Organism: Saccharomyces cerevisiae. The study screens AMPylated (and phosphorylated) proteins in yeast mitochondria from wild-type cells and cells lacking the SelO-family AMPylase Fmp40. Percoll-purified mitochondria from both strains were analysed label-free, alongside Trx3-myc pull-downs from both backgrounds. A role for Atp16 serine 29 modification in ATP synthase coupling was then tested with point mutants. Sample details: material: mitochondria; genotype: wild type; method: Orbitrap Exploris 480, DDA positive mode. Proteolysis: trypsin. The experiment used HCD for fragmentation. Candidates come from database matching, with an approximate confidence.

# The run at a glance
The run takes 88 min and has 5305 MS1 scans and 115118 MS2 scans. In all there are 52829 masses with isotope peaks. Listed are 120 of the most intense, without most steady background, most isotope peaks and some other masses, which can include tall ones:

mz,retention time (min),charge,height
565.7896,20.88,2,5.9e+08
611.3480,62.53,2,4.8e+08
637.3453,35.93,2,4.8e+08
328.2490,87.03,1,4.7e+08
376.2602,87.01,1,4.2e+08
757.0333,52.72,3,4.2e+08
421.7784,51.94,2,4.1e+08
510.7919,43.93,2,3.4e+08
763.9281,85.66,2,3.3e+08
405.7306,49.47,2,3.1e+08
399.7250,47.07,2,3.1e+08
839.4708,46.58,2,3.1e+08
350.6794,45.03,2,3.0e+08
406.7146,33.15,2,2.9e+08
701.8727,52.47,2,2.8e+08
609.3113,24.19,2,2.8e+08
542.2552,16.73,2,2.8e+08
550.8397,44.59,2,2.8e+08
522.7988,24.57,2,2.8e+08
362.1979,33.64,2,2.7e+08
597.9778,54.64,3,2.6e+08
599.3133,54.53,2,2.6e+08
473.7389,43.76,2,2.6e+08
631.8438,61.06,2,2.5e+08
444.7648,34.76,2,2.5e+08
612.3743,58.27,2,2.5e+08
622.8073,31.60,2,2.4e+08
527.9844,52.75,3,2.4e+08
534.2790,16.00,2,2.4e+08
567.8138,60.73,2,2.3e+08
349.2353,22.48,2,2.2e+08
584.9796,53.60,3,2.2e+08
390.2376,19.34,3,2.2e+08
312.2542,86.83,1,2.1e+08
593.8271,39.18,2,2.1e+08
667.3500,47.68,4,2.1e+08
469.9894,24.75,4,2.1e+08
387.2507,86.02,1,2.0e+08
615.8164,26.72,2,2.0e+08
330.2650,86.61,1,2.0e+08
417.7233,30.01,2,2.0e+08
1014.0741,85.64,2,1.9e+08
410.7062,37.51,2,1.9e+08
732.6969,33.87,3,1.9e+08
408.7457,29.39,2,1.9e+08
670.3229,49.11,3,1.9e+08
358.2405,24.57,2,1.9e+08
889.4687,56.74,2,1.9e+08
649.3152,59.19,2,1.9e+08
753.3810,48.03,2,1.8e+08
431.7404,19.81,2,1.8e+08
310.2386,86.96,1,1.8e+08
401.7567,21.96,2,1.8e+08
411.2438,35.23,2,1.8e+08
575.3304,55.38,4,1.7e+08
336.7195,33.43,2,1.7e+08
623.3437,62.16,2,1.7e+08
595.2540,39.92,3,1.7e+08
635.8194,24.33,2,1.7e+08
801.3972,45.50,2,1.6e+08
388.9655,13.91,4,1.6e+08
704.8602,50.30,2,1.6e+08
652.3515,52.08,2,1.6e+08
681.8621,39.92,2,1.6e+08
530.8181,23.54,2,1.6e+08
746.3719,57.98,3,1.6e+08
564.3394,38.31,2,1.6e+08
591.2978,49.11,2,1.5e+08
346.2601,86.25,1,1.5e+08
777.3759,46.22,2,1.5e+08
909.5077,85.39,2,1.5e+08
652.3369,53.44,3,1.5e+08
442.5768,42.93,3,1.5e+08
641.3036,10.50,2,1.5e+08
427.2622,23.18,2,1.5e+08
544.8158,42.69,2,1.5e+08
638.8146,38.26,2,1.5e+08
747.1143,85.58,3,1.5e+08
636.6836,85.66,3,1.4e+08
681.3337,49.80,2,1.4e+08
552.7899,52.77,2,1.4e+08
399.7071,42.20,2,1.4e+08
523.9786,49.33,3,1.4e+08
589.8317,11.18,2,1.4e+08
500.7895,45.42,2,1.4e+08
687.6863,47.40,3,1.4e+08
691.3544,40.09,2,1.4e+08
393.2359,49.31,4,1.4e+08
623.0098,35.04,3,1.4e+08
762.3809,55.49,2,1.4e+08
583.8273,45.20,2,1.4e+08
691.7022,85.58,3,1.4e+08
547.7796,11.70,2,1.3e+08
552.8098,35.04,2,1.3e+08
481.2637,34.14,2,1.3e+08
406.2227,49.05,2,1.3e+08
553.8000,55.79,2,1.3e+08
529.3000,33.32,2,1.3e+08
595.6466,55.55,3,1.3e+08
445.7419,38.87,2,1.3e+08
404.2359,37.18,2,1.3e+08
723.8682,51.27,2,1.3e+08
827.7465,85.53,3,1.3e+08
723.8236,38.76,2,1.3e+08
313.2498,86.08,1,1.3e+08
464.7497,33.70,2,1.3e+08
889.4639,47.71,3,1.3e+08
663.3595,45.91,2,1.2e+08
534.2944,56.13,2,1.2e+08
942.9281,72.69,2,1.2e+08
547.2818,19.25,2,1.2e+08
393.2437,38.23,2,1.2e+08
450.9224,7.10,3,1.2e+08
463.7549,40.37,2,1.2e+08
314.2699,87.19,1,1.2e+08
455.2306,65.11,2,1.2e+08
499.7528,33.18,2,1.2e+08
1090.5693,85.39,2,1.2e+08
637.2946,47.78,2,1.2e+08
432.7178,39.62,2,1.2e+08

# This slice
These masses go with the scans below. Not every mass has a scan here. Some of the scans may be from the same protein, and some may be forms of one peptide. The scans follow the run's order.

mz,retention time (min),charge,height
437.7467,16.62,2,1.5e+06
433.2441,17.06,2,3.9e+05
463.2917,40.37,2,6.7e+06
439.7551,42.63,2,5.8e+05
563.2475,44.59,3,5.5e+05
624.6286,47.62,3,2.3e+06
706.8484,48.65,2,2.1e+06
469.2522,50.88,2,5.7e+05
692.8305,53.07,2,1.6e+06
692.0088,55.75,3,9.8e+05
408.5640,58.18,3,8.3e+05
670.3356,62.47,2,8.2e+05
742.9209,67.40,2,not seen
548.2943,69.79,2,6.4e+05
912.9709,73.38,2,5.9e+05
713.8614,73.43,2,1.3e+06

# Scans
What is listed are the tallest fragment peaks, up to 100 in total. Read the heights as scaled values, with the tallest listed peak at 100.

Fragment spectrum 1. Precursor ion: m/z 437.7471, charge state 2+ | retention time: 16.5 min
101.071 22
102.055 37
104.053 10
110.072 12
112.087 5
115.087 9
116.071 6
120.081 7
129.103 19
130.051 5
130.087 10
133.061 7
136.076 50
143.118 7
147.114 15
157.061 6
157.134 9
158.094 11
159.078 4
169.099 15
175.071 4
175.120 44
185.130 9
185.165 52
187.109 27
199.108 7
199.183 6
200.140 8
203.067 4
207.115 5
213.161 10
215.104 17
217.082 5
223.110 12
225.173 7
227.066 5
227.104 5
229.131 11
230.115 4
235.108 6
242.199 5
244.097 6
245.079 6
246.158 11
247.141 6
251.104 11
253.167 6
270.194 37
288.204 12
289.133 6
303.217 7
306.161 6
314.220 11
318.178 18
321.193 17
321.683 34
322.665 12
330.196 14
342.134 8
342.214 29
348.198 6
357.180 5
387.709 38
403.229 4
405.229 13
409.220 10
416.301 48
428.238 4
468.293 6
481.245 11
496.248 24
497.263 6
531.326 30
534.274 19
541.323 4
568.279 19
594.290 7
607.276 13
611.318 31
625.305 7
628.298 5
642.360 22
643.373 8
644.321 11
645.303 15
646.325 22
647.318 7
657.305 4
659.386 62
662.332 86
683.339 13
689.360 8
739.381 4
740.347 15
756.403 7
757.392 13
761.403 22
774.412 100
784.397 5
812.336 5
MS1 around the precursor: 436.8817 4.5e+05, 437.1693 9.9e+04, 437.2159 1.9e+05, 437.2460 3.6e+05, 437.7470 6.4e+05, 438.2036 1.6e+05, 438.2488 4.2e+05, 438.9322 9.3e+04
Putative IDs:
* IVQEVMR (0.99)
From: Putative COX1/OXI3 intron 1 protein (AI1, P03875)
Peak annotations:
- 101.071: Imm-Q
- 102.055: Imm-E
- 104.053: Imm-M
- 112.087: Imm-R-NH3
- 158.094: y1-NH3
- 175.120: y1
- 185.165: a2
- 213.161: b2
- 289.133: y2-NH3
- 306.161: y2
- 322.665: y5-H2O^2+
- 357.180: internal-VQE
- 405.229: y3
- 534.274: y4
- 644.321: y5-H2O
- 645.303: y5-NH3
- 662.332: y5
- 761.403: y6

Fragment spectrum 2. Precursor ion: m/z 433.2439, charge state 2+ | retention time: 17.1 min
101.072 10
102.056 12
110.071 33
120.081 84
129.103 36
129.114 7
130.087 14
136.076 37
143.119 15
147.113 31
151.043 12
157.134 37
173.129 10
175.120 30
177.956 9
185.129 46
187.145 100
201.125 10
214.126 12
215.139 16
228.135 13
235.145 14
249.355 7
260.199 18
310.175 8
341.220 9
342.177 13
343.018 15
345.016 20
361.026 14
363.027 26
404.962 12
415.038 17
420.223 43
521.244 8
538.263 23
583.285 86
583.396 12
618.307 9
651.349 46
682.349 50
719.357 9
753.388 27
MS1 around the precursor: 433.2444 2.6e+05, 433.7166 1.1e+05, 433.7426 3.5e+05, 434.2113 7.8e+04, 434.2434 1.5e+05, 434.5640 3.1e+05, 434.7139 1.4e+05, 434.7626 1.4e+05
Putative IDs:
* TIINNYK (0.70)
From: Putative COX1/OXI3 intron 1 protein (AI1, P03875) (or a close relative), if the peptide is right
Peak annotations:
- 129.103: y1-H2O
- 130.087: y1-NH3
- 136.076: Imm-Y
- 147.113: y1
- 187.145: a2
- 215.139: b2
- 310.175: y2
- 341.220: internal-IIN
- 342.177: internal-INN
- 538.263: y4
- 651.349: y5

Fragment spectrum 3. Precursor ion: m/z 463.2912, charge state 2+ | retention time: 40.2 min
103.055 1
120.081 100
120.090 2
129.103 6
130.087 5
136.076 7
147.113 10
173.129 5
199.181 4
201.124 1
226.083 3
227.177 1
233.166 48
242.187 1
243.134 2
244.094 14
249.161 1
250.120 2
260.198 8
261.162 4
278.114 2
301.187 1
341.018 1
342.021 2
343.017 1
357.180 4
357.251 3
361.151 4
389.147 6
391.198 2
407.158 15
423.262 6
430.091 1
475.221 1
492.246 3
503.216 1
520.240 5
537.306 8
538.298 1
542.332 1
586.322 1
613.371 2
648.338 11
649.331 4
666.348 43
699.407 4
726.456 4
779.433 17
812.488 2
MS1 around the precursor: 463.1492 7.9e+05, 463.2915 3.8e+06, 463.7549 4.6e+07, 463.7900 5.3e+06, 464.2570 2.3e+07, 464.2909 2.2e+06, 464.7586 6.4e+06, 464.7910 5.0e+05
Putative IDs:
* ILINDPLK (0.80)
* ILINDPIK (0.10)
From: NAD-specific glutamate dehydrogenase (GDH2, P33327) (or a close relative)
Peak annotations (first sequence):
- 129.103: y1-H2O
- 130.087: y1-NH3
- 147.113: y1
- 199.181: a2
- 227.177: b2
- 242.187: y2-H2O
- 260.198: y2
- 357.251: y3
- 586.322: y5
- 699.407: y6
- 812.488: y7

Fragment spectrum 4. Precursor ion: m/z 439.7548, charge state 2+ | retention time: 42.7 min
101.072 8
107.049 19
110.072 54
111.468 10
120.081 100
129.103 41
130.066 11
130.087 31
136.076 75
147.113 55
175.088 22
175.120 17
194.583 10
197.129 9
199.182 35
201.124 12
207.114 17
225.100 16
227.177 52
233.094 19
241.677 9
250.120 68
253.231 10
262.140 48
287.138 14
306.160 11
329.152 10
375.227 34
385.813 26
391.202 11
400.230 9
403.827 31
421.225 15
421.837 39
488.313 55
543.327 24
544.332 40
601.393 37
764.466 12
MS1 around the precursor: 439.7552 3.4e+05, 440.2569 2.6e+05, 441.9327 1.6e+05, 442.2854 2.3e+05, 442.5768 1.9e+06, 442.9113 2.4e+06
Putative IDs:
* NYLLLDK (0.99)
From: NAD-specific glutamate dehydrogenase (GDH2, P33327)
Peak annotations:
- 129.103: y1-H2O
- 130.087: y1-NH3
- 136.076: Imm-Y
- 147.113: y1
- 250.120: a2
- 262.140: y2
- 375.227: y3
- 391.202: b3
- 488.313: y4
- 601.393: y5
- 764.466: y6

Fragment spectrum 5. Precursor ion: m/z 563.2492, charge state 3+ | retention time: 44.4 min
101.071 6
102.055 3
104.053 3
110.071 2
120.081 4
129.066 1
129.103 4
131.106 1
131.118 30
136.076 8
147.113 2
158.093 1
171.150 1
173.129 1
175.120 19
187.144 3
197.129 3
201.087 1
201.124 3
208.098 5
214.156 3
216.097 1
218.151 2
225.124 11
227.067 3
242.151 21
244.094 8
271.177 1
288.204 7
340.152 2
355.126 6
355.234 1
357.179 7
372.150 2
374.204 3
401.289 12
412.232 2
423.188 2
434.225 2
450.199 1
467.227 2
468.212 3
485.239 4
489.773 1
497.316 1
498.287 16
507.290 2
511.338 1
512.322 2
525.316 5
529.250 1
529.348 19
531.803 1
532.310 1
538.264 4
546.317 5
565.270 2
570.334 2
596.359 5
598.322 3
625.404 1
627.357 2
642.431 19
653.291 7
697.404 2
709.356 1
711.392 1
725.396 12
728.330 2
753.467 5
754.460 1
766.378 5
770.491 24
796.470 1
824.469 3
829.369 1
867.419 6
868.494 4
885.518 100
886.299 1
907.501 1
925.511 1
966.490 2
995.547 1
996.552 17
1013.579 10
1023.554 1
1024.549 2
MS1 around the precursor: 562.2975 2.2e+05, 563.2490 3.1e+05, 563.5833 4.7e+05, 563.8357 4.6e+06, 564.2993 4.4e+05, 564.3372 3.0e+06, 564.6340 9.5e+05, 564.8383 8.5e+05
Putative IDs:
* IENHGMFMYMSEAK (0.90)
From: Putative COX1/OXI3 intron 1 protein (AI1, P03875)
Peak annotations:
- 102.055: Imm-E
- 104.053: Imm-M
- 110.071: Imm-H
- 120.081: Imm-F
- 129.103: y1-H2O
- 136.076: Imm-Y
- 147.113: y1
- 201.124: y2-NH3
- 218.151: y2
- 225.124: b2-H2O
- 340.152: b3-NH3
- 357.179: b3
- 434.225: y4
- 565.270: y5
- 728.330: y6
- 829.369: b7
Looks chimeric with: LQDQLQLIR/2 at m/z 563.83, with y1 175.120, b2 242.151, y2 288.204, y3 401.289, b4 485.239, y4 529.348, b5 598.322, y5 642.431, y6 770.491, y7 885.518, y8 1013.579

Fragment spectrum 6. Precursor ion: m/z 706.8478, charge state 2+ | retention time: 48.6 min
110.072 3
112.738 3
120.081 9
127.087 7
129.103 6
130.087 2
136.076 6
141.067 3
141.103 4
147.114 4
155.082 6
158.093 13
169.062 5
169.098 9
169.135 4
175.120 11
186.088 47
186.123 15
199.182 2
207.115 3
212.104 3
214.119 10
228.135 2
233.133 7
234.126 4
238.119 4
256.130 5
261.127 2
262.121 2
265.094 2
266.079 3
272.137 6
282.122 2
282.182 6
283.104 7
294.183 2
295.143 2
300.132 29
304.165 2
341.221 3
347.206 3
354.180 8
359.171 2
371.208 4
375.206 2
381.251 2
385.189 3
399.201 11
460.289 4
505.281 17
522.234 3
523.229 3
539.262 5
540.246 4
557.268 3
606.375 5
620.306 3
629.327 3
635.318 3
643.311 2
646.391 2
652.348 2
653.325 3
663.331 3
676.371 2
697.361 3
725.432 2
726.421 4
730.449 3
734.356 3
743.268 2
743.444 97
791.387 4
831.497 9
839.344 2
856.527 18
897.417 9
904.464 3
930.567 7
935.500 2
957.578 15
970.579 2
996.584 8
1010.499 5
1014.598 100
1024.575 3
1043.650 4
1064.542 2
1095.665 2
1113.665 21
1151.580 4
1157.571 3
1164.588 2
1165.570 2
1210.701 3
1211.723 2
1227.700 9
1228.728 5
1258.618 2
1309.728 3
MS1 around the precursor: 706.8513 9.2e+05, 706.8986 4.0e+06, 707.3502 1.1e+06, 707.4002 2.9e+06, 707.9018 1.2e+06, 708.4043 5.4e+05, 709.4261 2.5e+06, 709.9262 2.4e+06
Putative IDs:
* GPTFIYNDPNFK (0.90)
From: Putative COX1/OXI3 intron 1 protein (AI1, P03875)
Peak annotations:
- 120.081: Imm-F
- 127.087: a2
- 129.103: y1-H2O
- 130.087: y1-NH3
- 136.076: Imm-Y
- 147.114: y1
- 155.082: b2
- 228.135: a3
- 238.119: b3-H2O
- 256.130: b3
- 294.183: y2
- 385.189: b4-H2O
- 505.281: y4
- 620.306: y5
- 734.356: y6
- 897.417: y7
- 1010.499: y8
- 1157.571: y9
- 1258.618: y10

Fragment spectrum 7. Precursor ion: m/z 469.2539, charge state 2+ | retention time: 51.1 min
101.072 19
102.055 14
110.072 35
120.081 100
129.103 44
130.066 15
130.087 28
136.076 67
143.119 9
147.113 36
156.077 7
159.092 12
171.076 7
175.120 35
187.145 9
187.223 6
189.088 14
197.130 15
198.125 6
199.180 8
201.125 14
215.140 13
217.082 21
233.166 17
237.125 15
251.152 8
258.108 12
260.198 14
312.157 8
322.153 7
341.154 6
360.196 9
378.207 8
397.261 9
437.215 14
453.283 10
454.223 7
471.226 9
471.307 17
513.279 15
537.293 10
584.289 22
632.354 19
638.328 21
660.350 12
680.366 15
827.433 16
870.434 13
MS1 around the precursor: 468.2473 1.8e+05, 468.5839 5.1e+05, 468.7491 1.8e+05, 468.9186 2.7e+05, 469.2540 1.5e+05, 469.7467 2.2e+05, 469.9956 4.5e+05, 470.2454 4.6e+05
Putative IDs: not identified

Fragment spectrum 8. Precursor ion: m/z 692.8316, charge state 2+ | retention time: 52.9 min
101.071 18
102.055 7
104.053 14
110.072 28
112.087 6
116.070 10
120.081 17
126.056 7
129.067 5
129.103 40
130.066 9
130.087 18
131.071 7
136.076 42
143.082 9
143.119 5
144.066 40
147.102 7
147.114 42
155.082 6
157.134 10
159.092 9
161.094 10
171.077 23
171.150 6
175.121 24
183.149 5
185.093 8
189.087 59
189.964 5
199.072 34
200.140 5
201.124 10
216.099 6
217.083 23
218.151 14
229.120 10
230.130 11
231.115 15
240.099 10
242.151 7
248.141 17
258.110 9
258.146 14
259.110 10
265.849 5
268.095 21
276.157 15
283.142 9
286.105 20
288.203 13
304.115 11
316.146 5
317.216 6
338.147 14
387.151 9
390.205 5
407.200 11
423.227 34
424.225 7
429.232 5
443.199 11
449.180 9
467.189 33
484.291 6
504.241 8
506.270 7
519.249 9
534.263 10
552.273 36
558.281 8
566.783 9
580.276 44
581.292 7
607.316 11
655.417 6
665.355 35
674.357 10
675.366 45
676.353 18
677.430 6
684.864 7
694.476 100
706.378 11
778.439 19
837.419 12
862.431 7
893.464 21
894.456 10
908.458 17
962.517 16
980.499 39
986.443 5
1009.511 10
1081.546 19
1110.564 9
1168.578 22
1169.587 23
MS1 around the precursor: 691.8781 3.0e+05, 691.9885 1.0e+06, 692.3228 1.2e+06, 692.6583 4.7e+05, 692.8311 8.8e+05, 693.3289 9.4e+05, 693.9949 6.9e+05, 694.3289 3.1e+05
Putative IDs:
* DTSTSDLLEFEK (0.99)
From: Putative COX1/OXI3 intron 1 protein (AI1, P03875)
Peak annotations:
- 102.055: Imm-E
- 120.081: Imm-F
- 129.103: y1-H2O
- 130.087: y1-NH3
- 147.114: y1
- 189.087: a2
- 199.072: b2-H2O
- 217.083: b2
- 258.146: y2-H2O
- 276.157: y2
- 286.105: b3-H2O
- 304.115: b3
- 387.151: b4-H2O
- 390.205: internal-LEF
- 423.227: y3
- 519.249: internal-LEFE
- 534.263: y4-H2O
- 552.273: y4
- 665.355: y5
- 778.439: y6
- 893.464: y7
- 980.499: y8
- 1081.546: y9
- 1168.578: y10
- 1169.587: y10 13C

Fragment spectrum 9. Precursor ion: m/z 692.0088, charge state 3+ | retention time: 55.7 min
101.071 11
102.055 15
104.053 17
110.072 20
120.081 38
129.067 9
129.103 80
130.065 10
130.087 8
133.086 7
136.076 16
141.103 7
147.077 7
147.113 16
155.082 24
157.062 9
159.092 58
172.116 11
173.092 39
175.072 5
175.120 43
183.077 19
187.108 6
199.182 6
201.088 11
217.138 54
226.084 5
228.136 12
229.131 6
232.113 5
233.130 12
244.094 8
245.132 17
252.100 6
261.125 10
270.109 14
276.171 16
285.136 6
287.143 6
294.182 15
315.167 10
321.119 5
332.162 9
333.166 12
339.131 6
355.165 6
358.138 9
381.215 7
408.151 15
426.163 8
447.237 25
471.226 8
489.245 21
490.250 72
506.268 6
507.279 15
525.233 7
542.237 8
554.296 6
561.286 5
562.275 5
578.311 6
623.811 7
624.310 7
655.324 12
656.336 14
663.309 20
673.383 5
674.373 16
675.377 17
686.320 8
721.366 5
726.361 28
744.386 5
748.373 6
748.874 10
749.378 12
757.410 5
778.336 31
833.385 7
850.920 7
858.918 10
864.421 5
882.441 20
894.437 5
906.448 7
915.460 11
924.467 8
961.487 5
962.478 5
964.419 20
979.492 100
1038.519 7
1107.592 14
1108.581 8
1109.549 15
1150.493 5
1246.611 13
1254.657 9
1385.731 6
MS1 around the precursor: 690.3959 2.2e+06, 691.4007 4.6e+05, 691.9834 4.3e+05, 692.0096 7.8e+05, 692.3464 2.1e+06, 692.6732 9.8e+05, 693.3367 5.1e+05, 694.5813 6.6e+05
Putative IDs:
* EASSSVQMFKPPEFSQFK (0.90)
From: Mitochondrial import inner membrane translocase subunit TIM18 (TIM18, Q08749)
Peak annotations:
- 101.071: Imm-Q
- 102.055: a1
- 104.053: Imm-M
- 120.081: Imm-F
- 129.103: y1-H2O
- 130.087: y1-NH3
- 147.113: y1
- 173.092: a2
- 183.077: b2-H2O
- 201.088: b2
- 270.109: b3-H2O
- 276.171: y2-H2O
- 294.182: y2
- 315.167: internal-SVQ
- 471.226: internal-PPEF
- 490.250: y8^2+
- 554.296: y9^2+
- 656.336: y5
- 686.320: internal-PPEFSQ
- 748.373: y12-H2O^2+
- 748.874: y12-NH3^2+
- 749.378: y12-NH3^2+ 13C
- 864.421: y7-H2O
- 882.441: y7
- 961.487: y8-H2O
- 979.492: y8
- 1107.592: y9
- 1254.657: y10
Looks chimeric with: HFQELAPTWWDTDGSQR/3 at m/z 691.99, with y1 175.120, b2 285.136, b4 542.237, b5 655.324, y6 663.309, b6 726.361, y7 778.336, b8 924.467, y8 964.419, y9 1150.493

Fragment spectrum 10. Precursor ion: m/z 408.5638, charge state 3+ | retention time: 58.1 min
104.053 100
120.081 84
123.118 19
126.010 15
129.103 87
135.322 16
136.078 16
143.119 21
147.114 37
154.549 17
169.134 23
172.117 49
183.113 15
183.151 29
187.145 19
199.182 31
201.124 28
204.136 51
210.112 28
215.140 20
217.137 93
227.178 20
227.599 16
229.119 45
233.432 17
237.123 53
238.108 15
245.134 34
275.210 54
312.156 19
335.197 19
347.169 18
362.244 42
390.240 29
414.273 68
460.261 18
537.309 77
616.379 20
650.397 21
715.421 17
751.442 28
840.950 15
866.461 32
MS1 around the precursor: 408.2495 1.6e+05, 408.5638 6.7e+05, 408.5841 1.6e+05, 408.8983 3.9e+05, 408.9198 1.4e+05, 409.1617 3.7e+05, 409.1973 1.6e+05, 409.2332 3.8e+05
Putative IDs:
* MILDTIFDKK (0.99)
From: Putative COX1/OXI3 intron 1 protein (AI1, P03875)
Peak annotations:
- 104.053: Imm-M
- 120.081: Imm-F
- 129.103: y1-H2O
- 147.114: y1
- 217.137: a2
- 245.134: b2
- 275.210: y2
- 390.240: y3
- 537.309: y4
- 650.397: y5
- 751.442: y6
- 866.461: y7

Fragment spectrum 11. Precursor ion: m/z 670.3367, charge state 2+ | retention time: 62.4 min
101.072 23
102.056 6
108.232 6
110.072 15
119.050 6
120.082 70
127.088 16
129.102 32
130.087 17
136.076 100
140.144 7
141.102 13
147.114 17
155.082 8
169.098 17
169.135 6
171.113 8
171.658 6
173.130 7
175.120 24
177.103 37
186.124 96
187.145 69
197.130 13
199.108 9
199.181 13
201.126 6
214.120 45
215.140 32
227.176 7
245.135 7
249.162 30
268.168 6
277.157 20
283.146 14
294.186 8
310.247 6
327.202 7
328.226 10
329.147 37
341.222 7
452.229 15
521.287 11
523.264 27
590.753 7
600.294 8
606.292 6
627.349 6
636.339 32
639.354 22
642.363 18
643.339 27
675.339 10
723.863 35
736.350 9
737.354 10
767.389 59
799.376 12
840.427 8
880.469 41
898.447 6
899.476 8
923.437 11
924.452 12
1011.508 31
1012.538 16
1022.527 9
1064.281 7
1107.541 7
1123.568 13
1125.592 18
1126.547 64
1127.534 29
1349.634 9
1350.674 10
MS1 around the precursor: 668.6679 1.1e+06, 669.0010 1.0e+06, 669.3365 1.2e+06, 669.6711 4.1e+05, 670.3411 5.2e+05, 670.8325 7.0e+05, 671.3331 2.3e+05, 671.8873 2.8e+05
Putative IDs:
* NVDMLMLAYNR (0.90)
From: Putative COX1/OXI3 intron 1 protein (AI1, P03875)
Peak annotations:
- 136.076: Imm-Y
- 175.120: y1
- 186.124: a2
- 214.120: b2
- 329.147: b3
- 452.229: y3
- 523.264: y4
- 636.339: y5
- 767.389: y6
- 799.376: b7-H2O
- 880.469: y7
- 1011.508: y8
- 1126.547: y9

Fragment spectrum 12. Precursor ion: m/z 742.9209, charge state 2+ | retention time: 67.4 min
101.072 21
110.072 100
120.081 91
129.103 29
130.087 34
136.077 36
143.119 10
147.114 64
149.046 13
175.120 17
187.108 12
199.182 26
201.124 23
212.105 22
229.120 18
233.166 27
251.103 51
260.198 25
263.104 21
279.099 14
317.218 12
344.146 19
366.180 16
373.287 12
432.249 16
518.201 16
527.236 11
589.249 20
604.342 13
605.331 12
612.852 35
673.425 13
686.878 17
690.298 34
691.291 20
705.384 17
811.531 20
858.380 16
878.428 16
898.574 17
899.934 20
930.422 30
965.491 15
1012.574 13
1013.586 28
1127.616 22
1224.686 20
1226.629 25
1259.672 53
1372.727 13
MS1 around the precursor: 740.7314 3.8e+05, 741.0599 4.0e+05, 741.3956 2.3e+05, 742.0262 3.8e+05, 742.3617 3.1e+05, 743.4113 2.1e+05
Putative IDs:
* FIPNDSPDLLILK (0.90)
From: NAD-specific glutamate dehydrogenase (GDH2, P33327)
Peak annotations:
- 120.081: Imm-F
- 129.103: y1-H2O
- 130.087: y1-NH3
- 147.114: y1
- 233.166: a2
- 260.198: y2
- 373.287: y3
- 604.342: y11-NH3^2+
- 612.852: y11^2+
- 811.531: y7
- 898.574: y8
- 1013.586: y9
- 1127.616: y10
- 1224.686: y11

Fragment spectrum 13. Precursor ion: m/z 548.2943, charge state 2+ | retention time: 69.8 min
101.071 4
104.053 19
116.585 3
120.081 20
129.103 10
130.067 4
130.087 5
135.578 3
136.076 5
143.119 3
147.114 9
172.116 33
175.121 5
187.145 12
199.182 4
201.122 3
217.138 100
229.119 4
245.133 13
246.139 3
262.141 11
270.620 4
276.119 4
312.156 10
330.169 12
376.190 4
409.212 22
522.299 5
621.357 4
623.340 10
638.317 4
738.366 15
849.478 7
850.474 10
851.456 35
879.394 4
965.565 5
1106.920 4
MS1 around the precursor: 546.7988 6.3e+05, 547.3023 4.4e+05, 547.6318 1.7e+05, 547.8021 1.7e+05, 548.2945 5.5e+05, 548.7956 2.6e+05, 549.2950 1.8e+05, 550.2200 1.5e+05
Relative to scan 10, the neutral mass is about 128.10 Da lighter. Shared peaks include scan 10's b2 and y1. Moved by the same mass: that scan's y3 to 262.141 (y2 here), y4 to 409.212 (y3 here), y5 to 522.299 (y4 here), y6 to 623.340 (y5 here), y7 to 738.366 (y6 here).
Putative IDs:
* MILDTIFDK (0.99)
From: Putative COX1/OXI3 intron 1 protein (AI1, P03875)
Peak annotations:
- 104.053: Imm-M
- 120.081: Imm-F
- 129.103: y1-H2O
- 130.087: y1-NH3
- 147.114: y1
- 201.122: internal-LD-CO
- 217.138: a2
- 229.119: internal-LD
- 245.133: b2
- 262.141: y2
- 312.156: internal-LDT-H2O
- 330.169: internal-LDT
- 376.190: internal-IFD
- 409.212: y3
- 522.299: y4
- 623.340: y5
- 738.366: y6
- 851.456: y7

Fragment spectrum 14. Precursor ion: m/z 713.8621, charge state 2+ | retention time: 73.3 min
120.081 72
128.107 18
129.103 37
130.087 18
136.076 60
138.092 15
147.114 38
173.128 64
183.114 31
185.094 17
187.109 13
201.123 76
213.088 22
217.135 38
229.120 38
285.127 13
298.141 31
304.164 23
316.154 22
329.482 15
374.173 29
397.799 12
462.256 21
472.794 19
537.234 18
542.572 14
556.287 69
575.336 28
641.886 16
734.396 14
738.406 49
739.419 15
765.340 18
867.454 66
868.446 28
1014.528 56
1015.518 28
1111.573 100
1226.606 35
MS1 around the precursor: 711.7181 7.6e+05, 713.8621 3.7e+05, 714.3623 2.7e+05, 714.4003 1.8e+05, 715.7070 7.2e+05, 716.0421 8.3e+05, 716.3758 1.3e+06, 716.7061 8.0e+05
Putative IDs:
* VTDPFEYIDSIK (0.99)
From: Putative COX1/OXI3 intron 1 protein (AI1, P03875)
Peak annotations:
- 120.081: Imm-F
- 129.103: y1-H2O
- 130.087: y1-NH3
- 136.076: Imm-Y
- 147.114: y1
- 173.128: a2
- 183.114: b2-H2O
- 185.094: internal-DP-CO
- 201.123: b2
- 213.088: internal-DP
- 229.120: internal-ID
- 298.141: b3-H2O
- 316.154: b3
- 374.173: internal-PFE
- 462.256: y4
- 537.234: internal-PFEY
- 556.287: y9^2+
- 575.336: y5
- 738.406: y6
- 867.454: y7
- 1014.528: y8
- 1111.573: y9
- 1226.606: y10

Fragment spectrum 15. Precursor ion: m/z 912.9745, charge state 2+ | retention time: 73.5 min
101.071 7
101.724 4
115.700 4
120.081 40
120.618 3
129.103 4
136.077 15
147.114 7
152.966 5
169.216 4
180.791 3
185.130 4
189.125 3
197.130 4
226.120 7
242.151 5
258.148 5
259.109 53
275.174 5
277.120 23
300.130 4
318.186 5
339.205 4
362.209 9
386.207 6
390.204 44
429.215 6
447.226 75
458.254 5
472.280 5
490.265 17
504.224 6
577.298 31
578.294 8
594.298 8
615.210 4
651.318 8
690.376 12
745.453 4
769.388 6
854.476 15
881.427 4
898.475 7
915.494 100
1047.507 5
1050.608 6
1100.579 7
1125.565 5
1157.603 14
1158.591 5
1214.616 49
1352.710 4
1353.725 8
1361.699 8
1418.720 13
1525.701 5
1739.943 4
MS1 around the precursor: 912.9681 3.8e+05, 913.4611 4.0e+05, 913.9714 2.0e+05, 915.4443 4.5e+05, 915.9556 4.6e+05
Putative IDs: unidentified

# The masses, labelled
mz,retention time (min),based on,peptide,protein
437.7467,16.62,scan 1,IVQEVMR,AI1
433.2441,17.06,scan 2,TIINNYK (uncertain),"AI1 (or a close relative), if the peptide is right"
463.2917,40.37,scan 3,ILINDPLK (I or L uncertain),GDH2 (or a close relative)
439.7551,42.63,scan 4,NYLLLDK,GDH2
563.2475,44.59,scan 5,IENHGMFMYMSEAK,AI1
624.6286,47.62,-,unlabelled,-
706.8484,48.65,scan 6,GPTFIYNDPNFK,AI1
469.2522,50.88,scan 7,unlabelled,-
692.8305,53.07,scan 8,DTSTSDLLEFEK,AI1
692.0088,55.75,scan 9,EASSSVQMFKPPEFSQFK,TIM18
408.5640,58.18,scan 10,MILDTIFDKK,AI1
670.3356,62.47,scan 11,NVDMLMLAYNR,AI1
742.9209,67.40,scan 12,FIPNDSPDLLILK,GDH2
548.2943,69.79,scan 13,MILDTIFDK,AI1
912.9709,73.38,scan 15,unlabelled,-
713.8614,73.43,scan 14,VTDPFEYIDSIK,AI1

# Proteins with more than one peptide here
- Scans 1, 5, 6, 8, 10, 11, 13 and 14: 8 peptides of Putative COX1/OXI3 intron 1 protein (AI1, P03875). These scans cover residues 226-237, 258-268, 334-350, 504-515 and 732-757 of its 834 residues. Scan 2 may belong here too.
- Scans 3, 4 and 12: 3 peptides of NAD-specific glutamate dehydrogenase (GDH2, P33327). These scans cover residues 505-517, 655-662 and 1022-1028 of its 1092 residues. 1 of the peptides could also come from a close relative.